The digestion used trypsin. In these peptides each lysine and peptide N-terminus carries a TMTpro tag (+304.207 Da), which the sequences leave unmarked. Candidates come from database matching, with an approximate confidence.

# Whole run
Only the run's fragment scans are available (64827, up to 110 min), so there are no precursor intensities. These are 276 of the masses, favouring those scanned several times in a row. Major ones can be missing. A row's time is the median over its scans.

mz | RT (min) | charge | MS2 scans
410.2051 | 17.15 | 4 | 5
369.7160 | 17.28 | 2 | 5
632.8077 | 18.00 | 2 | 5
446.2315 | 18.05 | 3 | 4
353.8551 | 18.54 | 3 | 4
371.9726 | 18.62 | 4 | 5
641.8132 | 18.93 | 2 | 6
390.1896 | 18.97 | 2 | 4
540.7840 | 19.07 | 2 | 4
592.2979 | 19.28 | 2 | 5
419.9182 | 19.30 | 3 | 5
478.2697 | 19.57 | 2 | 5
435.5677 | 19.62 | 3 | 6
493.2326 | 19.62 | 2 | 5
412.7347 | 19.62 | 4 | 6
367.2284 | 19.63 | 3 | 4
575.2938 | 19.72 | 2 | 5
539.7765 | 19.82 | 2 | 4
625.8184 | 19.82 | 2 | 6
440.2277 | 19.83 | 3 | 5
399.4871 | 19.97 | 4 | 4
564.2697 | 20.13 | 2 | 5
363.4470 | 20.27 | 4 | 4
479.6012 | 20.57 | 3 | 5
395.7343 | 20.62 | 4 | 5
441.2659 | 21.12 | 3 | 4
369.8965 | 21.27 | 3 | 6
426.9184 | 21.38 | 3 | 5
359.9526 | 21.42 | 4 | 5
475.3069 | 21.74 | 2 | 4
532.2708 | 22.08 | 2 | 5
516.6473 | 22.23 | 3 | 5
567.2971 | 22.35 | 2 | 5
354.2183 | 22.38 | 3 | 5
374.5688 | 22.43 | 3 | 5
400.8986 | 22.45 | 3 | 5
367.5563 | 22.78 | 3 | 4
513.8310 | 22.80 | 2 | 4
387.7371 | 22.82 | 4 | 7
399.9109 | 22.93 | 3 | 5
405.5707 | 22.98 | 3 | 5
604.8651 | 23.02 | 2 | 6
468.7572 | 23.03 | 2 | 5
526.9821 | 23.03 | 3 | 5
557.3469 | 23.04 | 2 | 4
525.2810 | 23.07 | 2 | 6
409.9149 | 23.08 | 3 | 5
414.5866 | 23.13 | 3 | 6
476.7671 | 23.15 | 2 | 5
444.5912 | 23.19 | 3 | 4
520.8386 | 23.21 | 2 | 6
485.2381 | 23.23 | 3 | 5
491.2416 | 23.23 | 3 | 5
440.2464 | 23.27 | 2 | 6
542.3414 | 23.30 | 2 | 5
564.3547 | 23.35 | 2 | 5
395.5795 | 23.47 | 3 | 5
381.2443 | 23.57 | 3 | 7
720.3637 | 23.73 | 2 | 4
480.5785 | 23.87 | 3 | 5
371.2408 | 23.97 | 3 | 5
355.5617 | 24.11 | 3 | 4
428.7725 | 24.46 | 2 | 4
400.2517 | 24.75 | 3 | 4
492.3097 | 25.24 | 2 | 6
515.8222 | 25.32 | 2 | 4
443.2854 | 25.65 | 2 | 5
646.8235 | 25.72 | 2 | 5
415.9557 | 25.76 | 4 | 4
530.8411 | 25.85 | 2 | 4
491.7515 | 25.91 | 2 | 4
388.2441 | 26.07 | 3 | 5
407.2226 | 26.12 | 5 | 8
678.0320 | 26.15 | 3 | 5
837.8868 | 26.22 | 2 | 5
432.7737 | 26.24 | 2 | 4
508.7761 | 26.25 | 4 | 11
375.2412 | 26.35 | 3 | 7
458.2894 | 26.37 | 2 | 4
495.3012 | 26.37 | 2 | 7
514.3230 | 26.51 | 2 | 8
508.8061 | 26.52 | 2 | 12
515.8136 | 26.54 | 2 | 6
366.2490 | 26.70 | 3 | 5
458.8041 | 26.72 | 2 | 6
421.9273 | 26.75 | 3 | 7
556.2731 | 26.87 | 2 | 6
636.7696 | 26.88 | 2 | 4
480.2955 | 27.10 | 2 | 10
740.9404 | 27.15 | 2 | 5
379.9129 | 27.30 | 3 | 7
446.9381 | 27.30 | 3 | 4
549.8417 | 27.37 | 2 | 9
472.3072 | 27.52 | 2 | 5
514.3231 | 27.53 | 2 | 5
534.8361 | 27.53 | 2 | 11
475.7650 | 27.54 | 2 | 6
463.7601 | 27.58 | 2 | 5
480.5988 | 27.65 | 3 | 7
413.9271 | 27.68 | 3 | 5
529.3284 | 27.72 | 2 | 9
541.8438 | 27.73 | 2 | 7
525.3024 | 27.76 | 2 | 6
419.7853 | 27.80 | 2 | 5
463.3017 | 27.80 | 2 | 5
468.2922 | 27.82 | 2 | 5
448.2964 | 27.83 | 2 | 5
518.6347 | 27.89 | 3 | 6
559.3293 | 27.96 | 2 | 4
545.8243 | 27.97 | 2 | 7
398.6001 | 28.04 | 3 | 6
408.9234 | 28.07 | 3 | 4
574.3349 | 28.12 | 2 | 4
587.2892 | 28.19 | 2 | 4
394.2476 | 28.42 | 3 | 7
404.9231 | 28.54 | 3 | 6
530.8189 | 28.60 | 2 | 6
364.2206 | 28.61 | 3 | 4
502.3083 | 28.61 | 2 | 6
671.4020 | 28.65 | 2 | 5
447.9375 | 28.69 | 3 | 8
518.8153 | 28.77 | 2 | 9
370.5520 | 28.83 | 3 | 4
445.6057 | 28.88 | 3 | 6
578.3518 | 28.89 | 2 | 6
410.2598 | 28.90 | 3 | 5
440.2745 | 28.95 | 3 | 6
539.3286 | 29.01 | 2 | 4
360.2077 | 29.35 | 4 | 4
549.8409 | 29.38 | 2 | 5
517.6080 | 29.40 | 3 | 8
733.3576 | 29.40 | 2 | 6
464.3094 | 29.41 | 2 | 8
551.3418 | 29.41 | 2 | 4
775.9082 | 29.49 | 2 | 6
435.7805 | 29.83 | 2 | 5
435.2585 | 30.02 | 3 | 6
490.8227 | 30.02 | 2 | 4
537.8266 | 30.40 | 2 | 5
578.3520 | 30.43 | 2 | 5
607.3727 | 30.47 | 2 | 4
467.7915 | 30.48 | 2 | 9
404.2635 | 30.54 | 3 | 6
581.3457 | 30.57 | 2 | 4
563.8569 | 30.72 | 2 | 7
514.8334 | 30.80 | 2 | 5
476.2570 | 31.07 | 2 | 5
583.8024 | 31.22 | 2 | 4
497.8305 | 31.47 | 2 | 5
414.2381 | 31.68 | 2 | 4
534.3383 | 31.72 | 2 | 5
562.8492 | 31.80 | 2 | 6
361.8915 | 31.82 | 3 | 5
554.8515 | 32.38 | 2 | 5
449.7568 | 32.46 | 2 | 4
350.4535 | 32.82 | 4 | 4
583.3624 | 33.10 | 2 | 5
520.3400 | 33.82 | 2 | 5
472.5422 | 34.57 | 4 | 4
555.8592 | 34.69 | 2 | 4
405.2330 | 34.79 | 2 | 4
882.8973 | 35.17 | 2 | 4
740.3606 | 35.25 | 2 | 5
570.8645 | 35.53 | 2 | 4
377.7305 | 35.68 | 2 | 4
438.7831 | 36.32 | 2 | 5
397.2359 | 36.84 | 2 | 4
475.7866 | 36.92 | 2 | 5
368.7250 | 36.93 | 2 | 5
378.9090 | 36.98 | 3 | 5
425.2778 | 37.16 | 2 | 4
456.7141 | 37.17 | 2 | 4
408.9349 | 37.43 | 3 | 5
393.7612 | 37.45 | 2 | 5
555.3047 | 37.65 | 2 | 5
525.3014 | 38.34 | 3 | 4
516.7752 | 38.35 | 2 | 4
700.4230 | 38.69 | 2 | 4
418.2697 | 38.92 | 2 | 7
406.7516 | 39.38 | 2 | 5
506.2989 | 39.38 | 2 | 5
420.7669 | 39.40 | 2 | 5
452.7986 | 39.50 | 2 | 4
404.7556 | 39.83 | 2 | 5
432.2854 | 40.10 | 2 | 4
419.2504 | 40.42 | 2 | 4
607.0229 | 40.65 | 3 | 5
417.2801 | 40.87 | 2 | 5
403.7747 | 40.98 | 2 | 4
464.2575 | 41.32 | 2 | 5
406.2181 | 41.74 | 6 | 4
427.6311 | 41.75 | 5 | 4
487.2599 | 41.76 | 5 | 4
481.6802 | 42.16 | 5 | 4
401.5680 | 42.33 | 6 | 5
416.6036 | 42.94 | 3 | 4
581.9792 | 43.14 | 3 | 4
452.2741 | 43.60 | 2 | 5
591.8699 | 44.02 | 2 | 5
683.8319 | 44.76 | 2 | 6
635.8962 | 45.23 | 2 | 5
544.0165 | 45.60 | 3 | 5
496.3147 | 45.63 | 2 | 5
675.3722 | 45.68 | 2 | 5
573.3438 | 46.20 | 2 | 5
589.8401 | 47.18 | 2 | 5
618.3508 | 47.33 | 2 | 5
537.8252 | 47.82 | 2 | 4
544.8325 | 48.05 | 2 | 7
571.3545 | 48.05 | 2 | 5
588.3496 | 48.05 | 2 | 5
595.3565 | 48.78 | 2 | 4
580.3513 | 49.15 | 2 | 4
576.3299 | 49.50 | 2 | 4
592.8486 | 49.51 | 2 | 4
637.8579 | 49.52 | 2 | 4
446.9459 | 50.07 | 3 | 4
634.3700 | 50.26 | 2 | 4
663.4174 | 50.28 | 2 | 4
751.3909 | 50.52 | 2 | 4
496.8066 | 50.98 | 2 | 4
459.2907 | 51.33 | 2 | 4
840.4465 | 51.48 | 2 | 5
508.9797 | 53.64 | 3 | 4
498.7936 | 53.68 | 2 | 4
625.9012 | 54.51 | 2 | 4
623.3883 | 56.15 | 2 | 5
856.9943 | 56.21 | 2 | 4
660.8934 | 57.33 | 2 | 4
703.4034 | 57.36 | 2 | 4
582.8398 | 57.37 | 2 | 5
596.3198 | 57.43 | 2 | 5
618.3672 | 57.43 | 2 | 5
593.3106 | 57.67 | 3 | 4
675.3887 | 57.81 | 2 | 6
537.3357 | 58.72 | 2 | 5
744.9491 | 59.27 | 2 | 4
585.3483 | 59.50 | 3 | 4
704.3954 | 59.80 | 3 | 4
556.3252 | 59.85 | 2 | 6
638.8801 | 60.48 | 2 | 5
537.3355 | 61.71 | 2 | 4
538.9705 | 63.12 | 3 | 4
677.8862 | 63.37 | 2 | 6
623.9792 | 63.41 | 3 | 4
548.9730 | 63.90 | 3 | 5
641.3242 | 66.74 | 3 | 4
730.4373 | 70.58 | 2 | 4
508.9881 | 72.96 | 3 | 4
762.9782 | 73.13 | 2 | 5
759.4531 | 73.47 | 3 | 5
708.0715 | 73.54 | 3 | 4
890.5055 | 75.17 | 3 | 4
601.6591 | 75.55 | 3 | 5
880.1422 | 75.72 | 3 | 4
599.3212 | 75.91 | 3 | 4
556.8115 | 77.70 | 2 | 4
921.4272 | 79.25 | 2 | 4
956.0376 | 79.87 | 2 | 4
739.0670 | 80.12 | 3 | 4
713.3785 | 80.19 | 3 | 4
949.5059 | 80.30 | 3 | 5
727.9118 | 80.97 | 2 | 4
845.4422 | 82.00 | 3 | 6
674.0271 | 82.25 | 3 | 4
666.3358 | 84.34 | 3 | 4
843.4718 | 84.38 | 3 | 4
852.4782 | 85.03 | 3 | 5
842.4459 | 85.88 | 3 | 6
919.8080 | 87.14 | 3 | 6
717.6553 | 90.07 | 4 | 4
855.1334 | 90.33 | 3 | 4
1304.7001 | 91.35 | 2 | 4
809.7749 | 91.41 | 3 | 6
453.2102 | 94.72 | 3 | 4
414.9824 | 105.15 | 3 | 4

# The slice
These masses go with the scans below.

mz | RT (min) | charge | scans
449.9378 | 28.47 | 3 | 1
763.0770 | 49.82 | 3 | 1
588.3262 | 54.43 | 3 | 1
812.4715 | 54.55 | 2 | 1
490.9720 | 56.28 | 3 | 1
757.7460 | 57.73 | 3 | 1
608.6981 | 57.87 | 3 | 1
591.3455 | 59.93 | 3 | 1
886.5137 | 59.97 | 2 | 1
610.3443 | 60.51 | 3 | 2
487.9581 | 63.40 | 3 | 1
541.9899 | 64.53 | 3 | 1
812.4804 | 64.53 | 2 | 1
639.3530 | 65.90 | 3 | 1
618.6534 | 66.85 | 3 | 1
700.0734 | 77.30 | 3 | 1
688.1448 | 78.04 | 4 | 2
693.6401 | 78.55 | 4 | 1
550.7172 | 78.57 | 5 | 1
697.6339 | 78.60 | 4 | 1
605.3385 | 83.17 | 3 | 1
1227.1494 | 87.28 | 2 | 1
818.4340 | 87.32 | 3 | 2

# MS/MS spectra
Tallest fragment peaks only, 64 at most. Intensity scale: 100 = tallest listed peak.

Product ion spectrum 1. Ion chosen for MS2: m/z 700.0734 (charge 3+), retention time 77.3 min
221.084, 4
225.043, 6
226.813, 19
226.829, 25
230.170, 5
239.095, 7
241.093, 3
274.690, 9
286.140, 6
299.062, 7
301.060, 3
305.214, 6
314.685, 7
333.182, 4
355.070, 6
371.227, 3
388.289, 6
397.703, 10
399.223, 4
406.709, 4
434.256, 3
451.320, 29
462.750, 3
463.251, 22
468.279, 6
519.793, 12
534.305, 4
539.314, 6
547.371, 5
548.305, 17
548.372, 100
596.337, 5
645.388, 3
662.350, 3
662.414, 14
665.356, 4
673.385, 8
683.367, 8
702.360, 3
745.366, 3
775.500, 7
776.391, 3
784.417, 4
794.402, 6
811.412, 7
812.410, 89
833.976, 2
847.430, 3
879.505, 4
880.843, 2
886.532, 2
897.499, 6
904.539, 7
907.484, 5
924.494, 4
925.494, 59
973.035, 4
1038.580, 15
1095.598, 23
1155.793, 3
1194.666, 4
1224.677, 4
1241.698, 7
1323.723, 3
Assigned peaks: 451.320: y1 | 548.372: y2 | 274.690: y2²⁺ | 662.414: y3 | 775.500: y4 | 904.539: y5 | 468.279: b1 | 539.314: b2 | 596.337: b3 | 683.367: b4 | 812.410: b5 | 925.494: b6 | 1038.580: b7 | 1095.598: b8 | 1194.666: b9 | 645.388: y3-NH3 | 886.532: y5-H2O | 665.356: b4-H2O | 794.402: b5-H2O | 907.484: b6-H2O | 784.417: a5 | 897.499: a6 | 286.140: int. GVE | 399.223: int. IGVE | 305.214: whole tag
Peptide: YAGSEIIGVELNPK (confident, 99%)

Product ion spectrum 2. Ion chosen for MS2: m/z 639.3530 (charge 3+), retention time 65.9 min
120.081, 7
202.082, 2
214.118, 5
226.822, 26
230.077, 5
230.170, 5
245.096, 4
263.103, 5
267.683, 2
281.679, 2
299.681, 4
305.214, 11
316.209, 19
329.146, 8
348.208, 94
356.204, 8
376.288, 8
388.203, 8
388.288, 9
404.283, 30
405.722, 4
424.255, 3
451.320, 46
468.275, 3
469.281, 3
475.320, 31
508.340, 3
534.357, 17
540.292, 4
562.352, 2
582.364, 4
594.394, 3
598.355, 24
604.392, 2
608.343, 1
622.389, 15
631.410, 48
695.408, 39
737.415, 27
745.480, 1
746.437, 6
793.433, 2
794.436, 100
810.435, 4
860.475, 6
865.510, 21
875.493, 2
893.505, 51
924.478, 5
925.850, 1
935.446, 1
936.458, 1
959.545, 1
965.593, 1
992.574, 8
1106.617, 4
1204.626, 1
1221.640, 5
Assigned peaks: 451.320: y1 | 598.355: y2 | 299.681: y2²⁺ | 695.408: y3 | 348.208: y3²⁺ | 810.435: y4 | 405.722: y4²⁺ | 924.478: y5 | 404.283: b1 | 475.320: b2 | 622.389: b3 | 737.415: b4 | 794.436: b5 | 893.505: b6 | 992.574: b7 | 1106.617: b8 | 1221.640: b9 | 534.357: y2-CH4SO | 267.683: y2-CH4SO²⁺ | 631.410: y3-CH4SO | 316.209: y3-CH4SO²⁺ | 746.437: y4-CH4SO | 860.475: y5-CH4SO | 959.545: y6-CH4SO | 875.493: b6-H2O | 1204.626: b9-NH3 | 376.288: a1 | 594.394: a3 | 865.510: a6 | 202.082: int. ND-CO | 214.118: int. VN | 230.077: int. ND | 245.096: int. PM[+15.9949] | 263.103: int. FD | 329.146: int. VND | 120.081: imm. F | 305.214: whole tag
Peptide: VAFDGVVNDPM[+15.9949]K (confident, 99%)

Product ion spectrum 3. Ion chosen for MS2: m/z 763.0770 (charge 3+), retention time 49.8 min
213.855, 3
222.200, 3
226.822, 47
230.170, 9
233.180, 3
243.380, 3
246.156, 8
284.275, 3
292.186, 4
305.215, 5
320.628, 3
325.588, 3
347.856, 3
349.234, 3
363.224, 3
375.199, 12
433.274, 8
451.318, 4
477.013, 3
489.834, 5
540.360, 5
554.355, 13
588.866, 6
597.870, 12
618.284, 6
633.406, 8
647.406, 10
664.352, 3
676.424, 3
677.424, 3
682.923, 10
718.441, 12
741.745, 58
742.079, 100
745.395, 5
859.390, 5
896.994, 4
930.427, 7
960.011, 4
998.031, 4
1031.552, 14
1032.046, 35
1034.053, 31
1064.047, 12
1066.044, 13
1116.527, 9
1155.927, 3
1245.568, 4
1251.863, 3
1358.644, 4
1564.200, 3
Assigned peaks: 246.156: y2 | 375.199: y3 | 618.284: y5 | 433.274: b1 | 489.834: b3²⁺ | 554.355: b4²⁺ | 597.870: b5²⁺ | 647.406: b6²⁺ | 682.923: b7²⁺ | 718.441: b8²⁺ | 859.390: y8-CH4SO | 930.427: y9-CH4SO | 1116.527: y11-CH4SO | 1245.568: y12-CH4SO | 588.866: b5-H2O²⁺ | 741.745: p-CH4SO³⁺ | 305.215: whole tag | 742.079: p-CH4SO³⁺ 13C
Peptide: QKLESVAAM[+15.9949]SQDEAR (confident, 99%)

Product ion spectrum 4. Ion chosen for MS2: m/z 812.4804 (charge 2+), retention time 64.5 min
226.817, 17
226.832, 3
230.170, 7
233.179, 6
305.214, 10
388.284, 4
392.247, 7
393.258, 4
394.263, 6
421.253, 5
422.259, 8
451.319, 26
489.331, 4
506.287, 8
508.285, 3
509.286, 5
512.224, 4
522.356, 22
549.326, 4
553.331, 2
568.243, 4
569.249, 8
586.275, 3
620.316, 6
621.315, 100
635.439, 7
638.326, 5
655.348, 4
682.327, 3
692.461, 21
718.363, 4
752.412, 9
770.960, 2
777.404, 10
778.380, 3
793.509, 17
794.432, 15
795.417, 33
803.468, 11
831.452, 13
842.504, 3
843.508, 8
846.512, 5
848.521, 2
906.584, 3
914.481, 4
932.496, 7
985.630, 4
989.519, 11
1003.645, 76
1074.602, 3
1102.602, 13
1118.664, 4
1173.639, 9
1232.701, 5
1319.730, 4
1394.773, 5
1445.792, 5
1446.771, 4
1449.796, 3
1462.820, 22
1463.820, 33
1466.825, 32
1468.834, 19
Assigned peaks: 451.319: y1 | 522.356: y2 | 635.439: y3 | 692.461: y4 | 793.509: y5 | 906.584: y6 | 1003.645: y7 | 1118.664: y8 | 392.247: b1 | 506.287: b2 | 621.315: b3 | 718.363: b4 | 831.452: b5 | 932.496: b6 | 989.519: b7 | 1102.602: b8 | 1173.639: b9 | 985.630: y7-H2O | 914.481: b6-H2O | 1074.602: a8 | 803.468: p-H2O²⁺ | 553.331: int. PLTGLA | 305.214: whole tag
Peptide: SNDPLTGLAK (confident, 99%)

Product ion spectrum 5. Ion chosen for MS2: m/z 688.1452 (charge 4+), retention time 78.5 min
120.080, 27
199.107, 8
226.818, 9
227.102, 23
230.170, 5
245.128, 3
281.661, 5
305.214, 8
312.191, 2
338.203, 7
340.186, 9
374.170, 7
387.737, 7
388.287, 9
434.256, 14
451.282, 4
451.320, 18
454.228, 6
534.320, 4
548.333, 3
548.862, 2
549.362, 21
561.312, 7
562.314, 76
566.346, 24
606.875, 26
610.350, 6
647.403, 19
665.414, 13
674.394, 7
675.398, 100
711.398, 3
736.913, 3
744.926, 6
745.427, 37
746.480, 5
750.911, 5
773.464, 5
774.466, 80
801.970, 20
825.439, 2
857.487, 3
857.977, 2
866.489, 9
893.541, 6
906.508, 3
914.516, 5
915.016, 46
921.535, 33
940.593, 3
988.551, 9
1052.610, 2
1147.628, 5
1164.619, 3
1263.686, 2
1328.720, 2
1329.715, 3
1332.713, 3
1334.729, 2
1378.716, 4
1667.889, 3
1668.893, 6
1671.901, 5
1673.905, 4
Assigned peaks: 451.320: y1 | 566.346: y2 | 665.414: y3 | 549.362: y4²⁺ | 606.875: y5²⁺ | 745.427: y7²⁺ | 801.970: y8²⁺ | 866.489: y9²⁺ | 915.016: y10²⁺ | 610.350: y10³⁺ | 988.551: y11²⁺ | 434.256: b1 | 562.314: b2 | 675.398: b3 | 774.466: b4 | 921.535: b5 | 1147.628: b7 | 548.333: y2-H2O | 736.913: y7-NH3²⁺ | 857.487: y9-H2O²⁺ | 857.977: y9-NH3²⁺ | 906.508: y10-NH3²⁺ | 534.320: a2 | 647.403: a3 | 893.541: a5 | 199.107: int. PE-CO | 227.102: int. PE | 245.128: int. FP | 340.186: int. PEI | 374.170: int. FPE | 454.228: int. PEIN | 711.398: int. YDK | 825.439: int. NYDK | 120.080: imm. F | 305.214: whole tag
Peptide: EQIVFPEINYDKVDK (confident, 99%)

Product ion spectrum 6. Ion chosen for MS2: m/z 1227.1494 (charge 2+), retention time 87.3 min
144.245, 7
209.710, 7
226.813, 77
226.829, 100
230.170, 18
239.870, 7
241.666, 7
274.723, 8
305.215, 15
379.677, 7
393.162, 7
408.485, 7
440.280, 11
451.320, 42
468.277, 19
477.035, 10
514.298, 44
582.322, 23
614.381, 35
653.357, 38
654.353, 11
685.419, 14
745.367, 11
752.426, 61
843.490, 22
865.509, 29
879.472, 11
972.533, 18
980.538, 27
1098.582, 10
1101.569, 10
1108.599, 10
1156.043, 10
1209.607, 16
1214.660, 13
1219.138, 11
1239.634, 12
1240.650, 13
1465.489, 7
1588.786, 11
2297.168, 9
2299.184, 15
Assigned peaks: 451.320: y1 | 614.381: y2 | 685.419: y3 | 843.490: y5 | 972.533: y6 | 1101.569: y7 | 1214.660: y8 | 1588.786: y11 | 468.277: b1 | 582.322: b2 | 653.357: b3 | 752.426: b4 | 865.509: b5 | 980.538: b6 | 1108.599: b7 | 1239.634: b8 | 440.280: a1 | 305.215: whole tag
Peptide: YNAVIDQMLEEGTAYK (confident, 99%)

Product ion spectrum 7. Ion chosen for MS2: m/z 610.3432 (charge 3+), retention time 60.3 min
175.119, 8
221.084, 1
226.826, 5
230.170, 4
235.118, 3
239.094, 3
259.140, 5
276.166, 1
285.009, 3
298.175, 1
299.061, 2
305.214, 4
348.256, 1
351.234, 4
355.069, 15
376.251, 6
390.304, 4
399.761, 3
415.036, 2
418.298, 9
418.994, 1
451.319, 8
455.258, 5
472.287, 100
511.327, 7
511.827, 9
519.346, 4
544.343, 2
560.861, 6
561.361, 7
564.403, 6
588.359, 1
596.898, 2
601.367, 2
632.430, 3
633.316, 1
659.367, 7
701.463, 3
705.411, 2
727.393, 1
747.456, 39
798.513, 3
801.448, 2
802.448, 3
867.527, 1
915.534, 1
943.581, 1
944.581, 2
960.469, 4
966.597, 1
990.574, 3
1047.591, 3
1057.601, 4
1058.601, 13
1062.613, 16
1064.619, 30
Assigned peaks: 451.319: y1 | 564.403: y2 | 701.463: y3 | 351.234: y3²⁺ | 798.513: y4 | 399.761: y4²⁺ | 727.393: y10²⁺ | 376.251: b1 | 544.343: b3 | 659.367: b4 | 960.469: b6 | 633.316: b9²⁺ | 348.256: a1 | 305.214: whole tag
Peptide: APADWDAPHIK (probable, 90%)

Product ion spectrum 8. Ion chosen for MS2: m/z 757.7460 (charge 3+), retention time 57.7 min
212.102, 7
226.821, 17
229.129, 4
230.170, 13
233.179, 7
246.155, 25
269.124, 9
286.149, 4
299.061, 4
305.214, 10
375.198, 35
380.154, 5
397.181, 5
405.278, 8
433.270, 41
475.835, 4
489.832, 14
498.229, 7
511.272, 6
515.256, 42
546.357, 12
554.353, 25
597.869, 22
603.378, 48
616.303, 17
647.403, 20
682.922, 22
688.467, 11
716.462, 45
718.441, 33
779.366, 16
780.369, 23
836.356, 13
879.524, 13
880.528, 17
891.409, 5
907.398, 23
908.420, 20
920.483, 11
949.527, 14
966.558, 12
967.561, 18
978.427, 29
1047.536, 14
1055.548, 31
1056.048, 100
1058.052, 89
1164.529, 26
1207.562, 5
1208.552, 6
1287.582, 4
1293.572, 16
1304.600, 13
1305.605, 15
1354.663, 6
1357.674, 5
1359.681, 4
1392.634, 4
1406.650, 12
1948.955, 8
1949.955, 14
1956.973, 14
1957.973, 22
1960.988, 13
Against scan 3, this peptide measures about 15.99 Da lighter. The peaks in common include that scan's b3²⁺, b4²⁺, b5²⁺, b6²⁺, b7²⁺, b8²⁺, y2 and y3.
Assigned peaks: 246.155: y2 | 375.198: y3 | 836.356: y7 | 907.398: y8 | 978.427: y9 | 1164.529: y11 | 1293.572: y12 | 1406.650: y13 | 433.270: b1 | 489.832: b3²⁺ | 554.353: b4²⁺ | 597.869: b5²⁺ | 647.403: b6²⁺ | 682.922: b7²⁺ | 718.441: b8²⁺ | 229.129: y2-NH3 | 405.278: a1 | 305.214: whole tag
Peptide: QKLESVAAMSQDEAR (confident, 99%)
Probably co-isolated: QIGIYSPNGQQYTPQDR, 3+, precursor 757.06. Ions: 515.256: y4 | 546.357: b2 | 603.378: b3 | 616.303: y5 | 716.462: b4 | 779.366: y6 | 879.524: b5 | 966.558: b6

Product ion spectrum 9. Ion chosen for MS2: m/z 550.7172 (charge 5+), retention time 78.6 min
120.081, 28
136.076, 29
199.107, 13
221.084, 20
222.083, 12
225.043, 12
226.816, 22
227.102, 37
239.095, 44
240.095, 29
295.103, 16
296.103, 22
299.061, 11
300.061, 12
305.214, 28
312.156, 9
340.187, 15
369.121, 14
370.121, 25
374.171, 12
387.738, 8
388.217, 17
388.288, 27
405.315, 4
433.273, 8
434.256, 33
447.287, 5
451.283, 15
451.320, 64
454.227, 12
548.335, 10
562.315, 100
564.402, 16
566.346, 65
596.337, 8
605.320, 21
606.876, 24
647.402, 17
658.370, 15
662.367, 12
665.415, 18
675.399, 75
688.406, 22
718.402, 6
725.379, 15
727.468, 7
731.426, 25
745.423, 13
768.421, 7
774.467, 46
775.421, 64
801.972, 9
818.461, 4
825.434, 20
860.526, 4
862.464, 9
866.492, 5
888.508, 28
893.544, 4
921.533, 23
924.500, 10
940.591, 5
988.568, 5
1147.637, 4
Same neutral mass as scan 5, in a different charge state and at about the same time. Shared peaks include scan 5's b7, y1, y2, y3, y5²⁺, y7²⁺, y8²⁺ and y9²⁺.
Assigned peaks: 451.320: y1 | 566.346: y2 | 665.415: y3 | 606.876: y5²⁺ | 688.406: y6²⁺ | 745.423: y7²⁺ | 801.972: y8²⁺ | 866.492: y9²⁺ | 434.256: b1 | 562.315: b2 | 675.399: b3 | 774.467: b4 | 921.533: b5 | 1147.637: b7 | 548.335: y2-H2O | 658.370: b3-NH3 | 647.402: a3 | 893.544: a5 | 199.107: int. PE-CO | 227.102: int. PE | 340.187: int. PEI | 374.171: int. FPE | 454.227: int. PEIN | 120.081: imm. F | 136.076: imm. Y | 305.214: whole tag
Peptide: EQIVFPEINYDKVDK (confident, 99%)

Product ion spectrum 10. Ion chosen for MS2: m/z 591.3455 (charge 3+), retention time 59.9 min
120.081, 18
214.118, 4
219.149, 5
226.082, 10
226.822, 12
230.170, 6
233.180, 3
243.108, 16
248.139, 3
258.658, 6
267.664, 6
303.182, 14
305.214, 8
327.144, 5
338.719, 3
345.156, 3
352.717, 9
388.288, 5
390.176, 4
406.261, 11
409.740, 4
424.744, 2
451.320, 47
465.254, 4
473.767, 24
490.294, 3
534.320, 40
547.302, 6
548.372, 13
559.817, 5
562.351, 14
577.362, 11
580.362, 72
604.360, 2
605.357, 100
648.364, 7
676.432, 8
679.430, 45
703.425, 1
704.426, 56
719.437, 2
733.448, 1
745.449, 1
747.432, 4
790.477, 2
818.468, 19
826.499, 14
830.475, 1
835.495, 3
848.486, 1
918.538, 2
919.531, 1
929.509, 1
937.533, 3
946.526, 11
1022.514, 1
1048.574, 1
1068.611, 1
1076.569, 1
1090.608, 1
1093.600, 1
Assigned peaks: 451.320: y1 | 580.362: y2 | 679.430: y3 | 826.499: y4 | 406.261: b1 | 534.320: b2 | 605.357: b3 | 704.426: b4 | 818.468: b5 | 946.526: b6 | 1093.600: b7 | 562.351: y2-H2O | 937.533: y5-NH3 | 929.509: b6-NH3 | 1076.569: b7-NH3 | 577.362: a3 | 676.432: a4 | 790.477: a5 | 918.538: a6 | 214.118: int. VN | 243.108: int. NQ | 390.176: int. NQF | 120.081: imm. F | 305.214: whole tag
Peptide: TQAVNQFVEK (confident, 99%)
Probably co-isolated: ANTGVTLEPINSQNAPK, 4+, precursor 591.34. Ions: 490.294: b2 | 548.372: y2 | 648.364: b4 | 733.448: y4 | 747.432: b5 | 1090.608: b8

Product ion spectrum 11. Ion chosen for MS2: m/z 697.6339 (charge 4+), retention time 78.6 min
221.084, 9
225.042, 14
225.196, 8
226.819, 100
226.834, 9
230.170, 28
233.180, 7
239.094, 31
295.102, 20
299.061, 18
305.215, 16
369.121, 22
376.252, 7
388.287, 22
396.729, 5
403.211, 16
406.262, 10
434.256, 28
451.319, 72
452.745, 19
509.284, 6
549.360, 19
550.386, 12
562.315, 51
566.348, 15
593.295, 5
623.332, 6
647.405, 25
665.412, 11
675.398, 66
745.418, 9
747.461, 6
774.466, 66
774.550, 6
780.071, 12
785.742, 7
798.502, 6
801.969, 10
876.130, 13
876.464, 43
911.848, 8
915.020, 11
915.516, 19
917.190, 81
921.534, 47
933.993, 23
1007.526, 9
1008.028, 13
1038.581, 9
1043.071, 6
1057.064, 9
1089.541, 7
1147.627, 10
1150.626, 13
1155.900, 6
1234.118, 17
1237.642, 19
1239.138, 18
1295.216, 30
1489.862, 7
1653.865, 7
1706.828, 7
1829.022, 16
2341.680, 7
Against scan 5, the neutral mass is about 37.95 Da heavier. Recurring here: that scan's b3, b4, b5, y1, y2, y3, y4²⁺ and y8²⁺. Shifted by that mass, divided by the ion's charge: scan 5's y10²⁺ to 933.993, y11²⁺ to 1007.526.
Assigned peaks: 451.319: y1 | 566.348: y2 | 665.412: y3 | 549.360: y4²⁺ | 801.969: y8²⁺ | 933.993: y10²⁺ | 1007.526: y11²⁺ | 1057.064: y12²⁺ | 434.256: b1 | 562.315: b2 | 675.398: b3 | 774.466: b4 | 921.534: b5 | 876.464: y9-H2O²⁺ | 406.262: a1 | 647.405: a3 | 305.215: whole tag | 1008.028: y11²⁺ 13C
Peptide: EQIVFPEINYDKVDK and a potassium ion in place of a proton (+37.956 Da), position not fixed by the fragments (probable, 90%)

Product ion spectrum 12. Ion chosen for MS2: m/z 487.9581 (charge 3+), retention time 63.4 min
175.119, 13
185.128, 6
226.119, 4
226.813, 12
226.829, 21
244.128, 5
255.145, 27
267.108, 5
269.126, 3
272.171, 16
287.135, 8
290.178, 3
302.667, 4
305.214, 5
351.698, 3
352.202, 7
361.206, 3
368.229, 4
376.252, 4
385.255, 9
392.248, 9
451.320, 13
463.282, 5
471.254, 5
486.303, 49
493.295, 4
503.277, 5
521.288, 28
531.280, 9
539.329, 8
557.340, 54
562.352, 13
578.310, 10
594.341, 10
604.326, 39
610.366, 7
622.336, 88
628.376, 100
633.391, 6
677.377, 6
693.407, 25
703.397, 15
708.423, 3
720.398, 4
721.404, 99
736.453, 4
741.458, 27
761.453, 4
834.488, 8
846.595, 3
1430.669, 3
Assigned peaks: 175.119: y1 | 272.171: y2 | 385.255: y3 | 486.303: y4 | 557.340: y5 | 628.376: y6 | 741.458: y7 | 392.248: b1 | 521.288: b2 | 622.336: b3 | 721.404: b4 | 834.488: b5 | 255.145: y2-NH3 | 368.229: y3-NH3 | 539.329: y5-H2O | 610.366: y6-H2O | 503.277: b2-H2O | 604.326: b3-H2O | 703.397: b4-H2O | 493.295: a2 | 594.341: a3 | 693.407: a4 | 185.128: int. IA | 226.119: int. AAT-H2O | 244.128: int. AAT | 305.214: whole tag
Peptide: SETVIAATLPR (confident, 99%)

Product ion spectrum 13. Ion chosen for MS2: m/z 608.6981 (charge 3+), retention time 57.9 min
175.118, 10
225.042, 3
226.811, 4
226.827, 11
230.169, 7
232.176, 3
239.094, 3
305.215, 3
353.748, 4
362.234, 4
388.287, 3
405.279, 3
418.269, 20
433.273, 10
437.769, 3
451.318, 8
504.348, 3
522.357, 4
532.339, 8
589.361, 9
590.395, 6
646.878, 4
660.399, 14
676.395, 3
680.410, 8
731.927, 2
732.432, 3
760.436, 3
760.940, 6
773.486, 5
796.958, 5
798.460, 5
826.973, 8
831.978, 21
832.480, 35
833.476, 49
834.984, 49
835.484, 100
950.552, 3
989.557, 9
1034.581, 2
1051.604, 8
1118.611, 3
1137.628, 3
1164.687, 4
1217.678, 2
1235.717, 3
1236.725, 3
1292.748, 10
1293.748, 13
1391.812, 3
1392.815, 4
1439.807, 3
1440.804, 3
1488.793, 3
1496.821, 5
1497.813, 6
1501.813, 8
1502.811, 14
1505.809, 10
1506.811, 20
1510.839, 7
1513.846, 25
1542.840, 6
Assigned peaks: 175.118: y1 | 353.748: y3²⁺ | 418.269: y4²⁺ | 950.552: y5 | 1051.604: y6 | 1164.687: y7 | 1235.717: y8 | 1292.748: y9 | 646.878: y9²⁺ | 1391.812: y10 | 731.927: y11²⁺ | 362.234: b1 | 433.273: b2 | 532.339: b3 | 589.361: b4 | 660.399: b5 | 773.486: b6 | 989.557: b8 | 1118.611: b9 | 1217.678: b10 | 590.395: y2-NH3 | 1034.581: y6-NH3 | 405.279: a2 | 504.348: a3 | 305.215: whole tag | 732.432: y11²⁺ 13C | 1236.725: y8 13C | 1293.748: y9 13C | 1392.815: y10 13C
Peptide: GAVGALTDEVKR (confident, 99%)

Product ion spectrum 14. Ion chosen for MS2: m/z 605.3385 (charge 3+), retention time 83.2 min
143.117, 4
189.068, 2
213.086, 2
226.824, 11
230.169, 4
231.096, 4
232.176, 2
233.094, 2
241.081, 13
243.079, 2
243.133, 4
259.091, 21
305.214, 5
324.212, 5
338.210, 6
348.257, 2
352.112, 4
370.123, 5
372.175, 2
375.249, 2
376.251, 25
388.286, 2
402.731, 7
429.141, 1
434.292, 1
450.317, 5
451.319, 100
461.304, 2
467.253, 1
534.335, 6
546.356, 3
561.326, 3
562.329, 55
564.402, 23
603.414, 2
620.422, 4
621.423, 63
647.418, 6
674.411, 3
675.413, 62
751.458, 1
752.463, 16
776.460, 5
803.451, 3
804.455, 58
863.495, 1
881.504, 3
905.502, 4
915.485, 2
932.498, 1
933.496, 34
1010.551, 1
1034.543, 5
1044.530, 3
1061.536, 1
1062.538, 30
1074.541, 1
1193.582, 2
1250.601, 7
Assigned peaks: 451.319: y1 | 564.402: y2 | 621.423: y3 | 752.463: y4 | 881.504: y5 | 1010.551: y6 | 376.251: b1 | 562.329: b2 | 675.413: b3 | 804.455: b4 | 933.496: b5 | 1062.538: b6 | 1193.582: b7 | 1250.601: b8 | 434.292: y1-NH3 | 603.414: y3-H2O | 863.495: y5-H2O | 915.485: b5-H2O | 1044.530: b6-H2O | 348.257: a1 | 534.335: a2 | 647.418: a3 | 776.460: a4 | 905.502: a5 | 1034.543: a6 | 189.068: int. MG | 231.096: int. EE-CO | 241.081: int. EE-H2O | 243.133: int. LE | 259.091: int. EE | 372.175: int. LEE | 305.214: whole tag
Peptide: AWLEEEMGIK (confident, 99%)

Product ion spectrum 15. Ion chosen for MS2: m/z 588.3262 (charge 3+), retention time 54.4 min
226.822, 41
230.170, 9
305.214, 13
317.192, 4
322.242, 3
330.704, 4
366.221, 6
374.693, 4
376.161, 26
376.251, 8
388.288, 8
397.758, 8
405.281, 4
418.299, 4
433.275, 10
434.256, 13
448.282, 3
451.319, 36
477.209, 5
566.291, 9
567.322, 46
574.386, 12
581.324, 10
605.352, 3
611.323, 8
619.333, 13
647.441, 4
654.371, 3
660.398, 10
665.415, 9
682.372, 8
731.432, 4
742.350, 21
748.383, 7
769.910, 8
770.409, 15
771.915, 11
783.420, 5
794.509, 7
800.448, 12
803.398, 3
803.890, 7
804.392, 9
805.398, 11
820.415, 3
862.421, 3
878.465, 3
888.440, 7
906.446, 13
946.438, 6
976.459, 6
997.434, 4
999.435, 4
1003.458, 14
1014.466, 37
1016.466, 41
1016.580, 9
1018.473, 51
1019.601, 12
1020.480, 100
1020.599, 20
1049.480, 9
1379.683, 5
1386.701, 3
Assigned peaks: 451.319: y1 | 665.415: y3 | 433.275: b1 | 660.398: b3 | 731.432: b4 | 878.465: b5 | 434.256: y5-H2O²⁺ | 405.281: a1 | 305.214: whole tag
Peptide: QLNAM[+15.9949]GYDVK (probable, 90%)

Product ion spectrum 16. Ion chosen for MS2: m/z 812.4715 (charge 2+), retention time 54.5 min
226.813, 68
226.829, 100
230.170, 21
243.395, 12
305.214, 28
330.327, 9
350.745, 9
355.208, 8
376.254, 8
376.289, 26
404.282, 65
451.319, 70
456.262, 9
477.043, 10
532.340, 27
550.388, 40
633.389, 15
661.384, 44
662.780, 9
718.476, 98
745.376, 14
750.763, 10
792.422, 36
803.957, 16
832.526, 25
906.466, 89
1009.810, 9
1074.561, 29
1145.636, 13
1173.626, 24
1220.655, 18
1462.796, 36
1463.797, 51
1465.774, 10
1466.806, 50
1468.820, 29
Assigned peaks: 451.319: y1 | 550.388: y2 | 718.476: y4 | 832.526: y5 | 1220.655: y8 | 404.282: b1 | 532.340: b2 | 661.384: b3 | 792.422: b4 | 906.466: b5 | 1074.561: b7 | 1173.626: b8 | 376.289: a1 | 633.389: a3 | 1145.636: a8 | 803.957: p-NH3²⁺ | 305.214: whole tag
Peptide: VQEMNPAVK (confident, 99%)

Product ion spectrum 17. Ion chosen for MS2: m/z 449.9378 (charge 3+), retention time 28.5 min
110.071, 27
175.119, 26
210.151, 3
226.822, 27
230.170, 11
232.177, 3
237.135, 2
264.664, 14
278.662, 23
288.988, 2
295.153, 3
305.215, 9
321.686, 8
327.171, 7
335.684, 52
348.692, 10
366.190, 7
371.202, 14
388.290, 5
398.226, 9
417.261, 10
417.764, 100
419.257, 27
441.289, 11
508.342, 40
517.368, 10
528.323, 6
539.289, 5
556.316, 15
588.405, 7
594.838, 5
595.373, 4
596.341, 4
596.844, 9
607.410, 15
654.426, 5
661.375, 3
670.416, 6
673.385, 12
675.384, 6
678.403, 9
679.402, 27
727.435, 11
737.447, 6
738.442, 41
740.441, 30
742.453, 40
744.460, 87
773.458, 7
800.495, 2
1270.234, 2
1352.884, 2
Assigned peaks: 508.342: y2 | 607.410: y3 | 226.822: y4³⁺ | 419.257: b1 | 556.316: b2 | 278.662: b2²⁺ | 335.684: b3²⁺ | 371.202: b4²⁺ | 539.289: b2-NH3 | 327.171: b3-NH3²⁺ | 528.323: a2 | 110.071: imm. H | 305.215: whole tag
Peptide: NHNAVGK (probable, 95%)

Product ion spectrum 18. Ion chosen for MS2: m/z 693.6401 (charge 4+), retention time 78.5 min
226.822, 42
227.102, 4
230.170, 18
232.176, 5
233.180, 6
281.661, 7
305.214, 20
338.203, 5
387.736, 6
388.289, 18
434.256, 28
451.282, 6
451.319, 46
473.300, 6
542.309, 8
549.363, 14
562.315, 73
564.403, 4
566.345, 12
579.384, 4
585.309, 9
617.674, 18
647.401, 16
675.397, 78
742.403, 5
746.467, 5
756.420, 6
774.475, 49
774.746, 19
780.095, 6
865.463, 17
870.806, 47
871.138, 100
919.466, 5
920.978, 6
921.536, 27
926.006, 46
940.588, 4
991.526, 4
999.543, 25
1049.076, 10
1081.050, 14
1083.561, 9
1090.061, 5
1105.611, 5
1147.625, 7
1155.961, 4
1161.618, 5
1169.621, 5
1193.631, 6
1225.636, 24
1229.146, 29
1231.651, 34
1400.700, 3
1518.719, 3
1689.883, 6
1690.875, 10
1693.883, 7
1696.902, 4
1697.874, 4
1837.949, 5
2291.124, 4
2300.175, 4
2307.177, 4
Assigned peaks: none
Peptide: no confident match

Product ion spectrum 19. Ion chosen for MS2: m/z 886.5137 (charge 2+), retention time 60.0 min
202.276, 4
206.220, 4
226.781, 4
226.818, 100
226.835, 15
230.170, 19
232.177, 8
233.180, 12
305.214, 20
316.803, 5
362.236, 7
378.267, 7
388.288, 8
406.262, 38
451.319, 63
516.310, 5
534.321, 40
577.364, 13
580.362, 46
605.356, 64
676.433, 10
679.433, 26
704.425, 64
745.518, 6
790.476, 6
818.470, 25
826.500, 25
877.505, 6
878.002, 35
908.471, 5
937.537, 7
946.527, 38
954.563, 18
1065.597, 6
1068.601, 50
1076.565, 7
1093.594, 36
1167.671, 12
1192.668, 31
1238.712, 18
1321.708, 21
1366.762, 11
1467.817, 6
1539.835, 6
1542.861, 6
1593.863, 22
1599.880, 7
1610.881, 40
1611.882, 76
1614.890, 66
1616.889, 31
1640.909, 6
The same neutral mass as scan 10, at another charge and at about the same time. Recurring here: that scan's b4, b5, b6, b7, y1, y2, y3 and y4.
Assigned peaks: 451.319: y1 | 580.362: y2 | 679.433: y3 | 826.500: y4 | 954.563: y5 | 1068.601: y6 | 1167.671: y7 | 1238.712: y8 | 1366.762: y9 | 406.262: b1 | 534.321: b2 | 605.356: b3 | 704.425: b4 | 818.470: b5 | 946.527: b6 | 1093.594: b7 | 1192.668: b8 | 1321.708: b9 | 937.537: y5-NH3 | 516.310: b2-H2O | 1076.565: b7-NH3 | 378.267: a1 | 577.364: a3 | 676.433: a4 | 790.476: a5 | 1065.597: a7 | 877.505: p-H2O²⁺ | 878.002: p-NH3²⁺ | 305.214: whole tag
Peptide: TQAVNQFVEK (confident, 99%)

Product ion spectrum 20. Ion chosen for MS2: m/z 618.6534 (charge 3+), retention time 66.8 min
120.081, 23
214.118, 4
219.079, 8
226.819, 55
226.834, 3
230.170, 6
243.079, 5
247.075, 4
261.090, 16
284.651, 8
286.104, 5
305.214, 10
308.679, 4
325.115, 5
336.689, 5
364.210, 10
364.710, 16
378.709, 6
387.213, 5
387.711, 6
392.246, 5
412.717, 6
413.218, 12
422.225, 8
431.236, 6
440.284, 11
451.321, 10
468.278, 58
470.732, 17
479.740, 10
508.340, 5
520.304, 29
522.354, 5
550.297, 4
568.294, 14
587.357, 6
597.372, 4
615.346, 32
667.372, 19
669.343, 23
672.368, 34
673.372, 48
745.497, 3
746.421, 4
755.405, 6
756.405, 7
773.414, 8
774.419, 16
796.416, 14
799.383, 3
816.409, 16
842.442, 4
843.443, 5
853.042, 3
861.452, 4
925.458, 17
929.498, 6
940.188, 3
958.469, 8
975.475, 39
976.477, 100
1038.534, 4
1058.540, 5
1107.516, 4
Assigned peaks: 431.236: y3 | 568.294: y4 | 284.651: y4²⁺ | 669.343: y5 | 816.409: y6 | 929.498: y7 | 1058.540: y8 | 392.246: b1 | 520.304: b2 | 667.372: b3 | 796.416: b4 | 925.458: b5 | 1038.534: b6 | 799.383: y6-NH3 | 120.081: imm. F | 305.214: whole tag
Peptide: SQFEELFTHQQR (confident, 99%)

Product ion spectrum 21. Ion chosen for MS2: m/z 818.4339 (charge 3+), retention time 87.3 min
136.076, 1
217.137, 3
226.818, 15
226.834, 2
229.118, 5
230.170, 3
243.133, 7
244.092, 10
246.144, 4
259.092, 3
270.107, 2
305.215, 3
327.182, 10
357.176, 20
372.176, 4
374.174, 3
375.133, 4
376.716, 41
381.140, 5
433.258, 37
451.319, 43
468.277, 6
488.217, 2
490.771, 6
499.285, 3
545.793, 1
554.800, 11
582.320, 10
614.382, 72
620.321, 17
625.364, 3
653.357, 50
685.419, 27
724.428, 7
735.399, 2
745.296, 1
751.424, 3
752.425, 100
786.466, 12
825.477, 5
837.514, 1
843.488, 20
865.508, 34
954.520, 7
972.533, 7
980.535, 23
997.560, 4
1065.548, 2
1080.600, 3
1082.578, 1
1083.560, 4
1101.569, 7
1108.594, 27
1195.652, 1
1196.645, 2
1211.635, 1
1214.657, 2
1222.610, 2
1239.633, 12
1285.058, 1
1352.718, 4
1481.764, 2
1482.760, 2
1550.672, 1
Same neutral mass as scan 6, in a different charge state and at about the same time. The peaks in common include scan 6's b8, y1, y2, y3, y5, y6, y7 and y8.
Assigned peaks: 451.319: y1 | 614.382: y2 | 685.419: y3 | 786.466: y4 | 843.488: y5 | 972.533: y6 | 1101.569: y7 | 1214.657: y8 | 468.277: b1 | 582.320: b2 | 653.357: b3 | 752.425: b4 | 865.508: b5 | 980.535: b6 | 1108.594: b7 | 1239.633: b8 | 1352.718: b9 | 1481.764: b10 | 825.477: y5-H2O | 954.520: y6-H2O | 1083.560: y7-H2O | 1196.645: y8-H2O | 735.399: b4-NH3 | 1222.610: b8-NH3 | 625.364: a3 | 724.428: a4 | 837.514: a5 | 1080.600: a7 | 1211.635: a8 | 229.118: int. ID | 243.133: int. LE | 244.092: int. DQ | 259.092: int. EE | 357.176: int. IDQ | 372.176: int. LEE | 374.174: int. MLE | 375.133: int. DQM | 488.217: int. IDQM | 136.076: imm. Y | 305.215: whole tag | 1482.760: b10 13C
Peptide: YNAVIDQMLEEGTAYK (confident, 99%)

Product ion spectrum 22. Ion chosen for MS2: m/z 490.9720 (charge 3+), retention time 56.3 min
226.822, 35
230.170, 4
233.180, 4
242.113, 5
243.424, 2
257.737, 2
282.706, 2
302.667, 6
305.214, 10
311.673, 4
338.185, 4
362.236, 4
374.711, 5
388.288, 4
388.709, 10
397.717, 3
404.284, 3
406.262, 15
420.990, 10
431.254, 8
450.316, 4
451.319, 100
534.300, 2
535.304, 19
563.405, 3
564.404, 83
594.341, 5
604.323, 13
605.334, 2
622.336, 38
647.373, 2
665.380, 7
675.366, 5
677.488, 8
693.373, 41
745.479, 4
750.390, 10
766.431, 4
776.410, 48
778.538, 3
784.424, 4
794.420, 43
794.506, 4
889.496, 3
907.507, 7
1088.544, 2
Assigned peaks: 451.319: y1 | 564.404: y2 | 282.706: y2²⁺ | 677.488: y3 | 778.538: y4 | 406.262: b1 | 535.304: b2 | 622.336: b3 | 693.373: b4 | 794.420: b5 | 907.507: b6 | 604.323: b3-H2O | 675.366: b4-H2O | 776.410: b5-H2O | 889.496: b6-H2O | 594.341: a3 | 665.380: a4 | 766.431: a5 | 305.214: whole tag
Peptide: TESATILK (confident, 99%)

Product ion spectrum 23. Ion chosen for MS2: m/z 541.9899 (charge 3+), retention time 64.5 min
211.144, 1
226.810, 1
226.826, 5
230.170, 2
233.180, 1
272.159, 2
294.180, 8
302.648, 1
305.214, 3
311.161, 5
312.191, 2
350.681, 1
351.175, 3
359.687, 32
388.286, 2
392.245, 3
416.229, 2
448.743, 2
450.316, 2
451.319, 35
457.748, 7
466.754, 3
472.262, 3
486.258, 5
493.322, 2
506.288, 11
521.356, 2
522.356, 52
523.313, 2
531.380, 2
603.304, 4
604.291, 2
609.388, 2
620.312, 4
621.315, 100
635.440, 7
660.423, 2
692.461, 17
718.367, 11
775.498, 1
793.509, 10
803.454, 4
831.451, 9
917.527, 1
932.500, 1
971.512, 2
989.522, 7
The same neutral mass as scan 4, at another charge and at about the same time. The peaks in common include scan 4's b5, b6, b7, y1, y2, y3, y4 and y5.
Assigned peaks: 451.319: y1 | 522.356: y2 | 635.440: y3 | 692.461: y4 | 793.509: y5 | 392.245: b1 | 506.288: b2 | 621.315: b3 | 718.367: b4 | 831.451: b5 | 932.500: b6 | 989.522: b7 | 775.498: y5-H2O | 493.322: y7-H2O²⁺ | 603.304: b3-H2O | 604.291: b3-NH3 | 971.512: b7-H2O | 803.454: a5 | 211.144: int. PL | 272.159: int. LTG | 294.180: int. PLT-H2O | 312.191: int. PLT | 305.214: whole tag
Peptide: SNDPLTGLAK (confident, 99%)

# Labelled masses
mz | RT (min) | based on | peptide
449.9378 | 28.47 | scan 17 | NHNAVGK
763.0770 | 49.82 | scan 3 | QKLESVAAM[+15.9949]SQDEAR
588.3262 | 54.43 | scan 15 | QLNAM[+15.9949]GYDVK
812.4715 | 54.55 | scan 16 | VQEMNPAVK
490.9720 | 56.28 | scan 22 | TESATILK
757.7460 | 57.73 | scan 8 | QKLESVAAMSQDEAR
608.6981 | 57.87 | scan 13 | GAVGALTDEVKR
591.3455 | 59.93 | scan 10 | TQAVNQFVEK
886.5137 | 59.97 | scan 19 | TQAVNQFVEK
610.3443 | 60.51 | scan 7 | APADWDAPHIK
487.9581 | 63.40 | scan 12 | SETVIAATLPR
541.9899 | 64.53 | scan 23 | SNDPLTGLAK
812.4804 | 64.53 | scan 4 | SNDPLTGLAK
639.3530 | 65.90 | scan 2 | VAFDGVVNDPM[+15.9949]K
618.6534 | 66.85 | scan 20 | SQFEELFTHQQR
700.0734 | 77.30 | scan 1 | YAGSEIIGVELNPK
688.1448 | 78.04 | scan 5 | EQIVFPEINYDKVDK
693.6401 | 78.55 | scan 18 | not assigned
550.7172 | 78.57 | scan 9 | EQIVFPEINYDKVDK
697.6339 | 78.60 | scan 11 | EQIVFPEINYDKVDK + a potassium ion in place of a proton (+37.956 Da) (site open)
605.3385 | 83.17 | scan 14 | AWLEEEMGIK
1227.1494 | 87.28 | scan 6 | YNAVIDQMLEEGTAYK
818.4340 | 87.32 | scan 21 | YNAVIDQMLEEGTAYK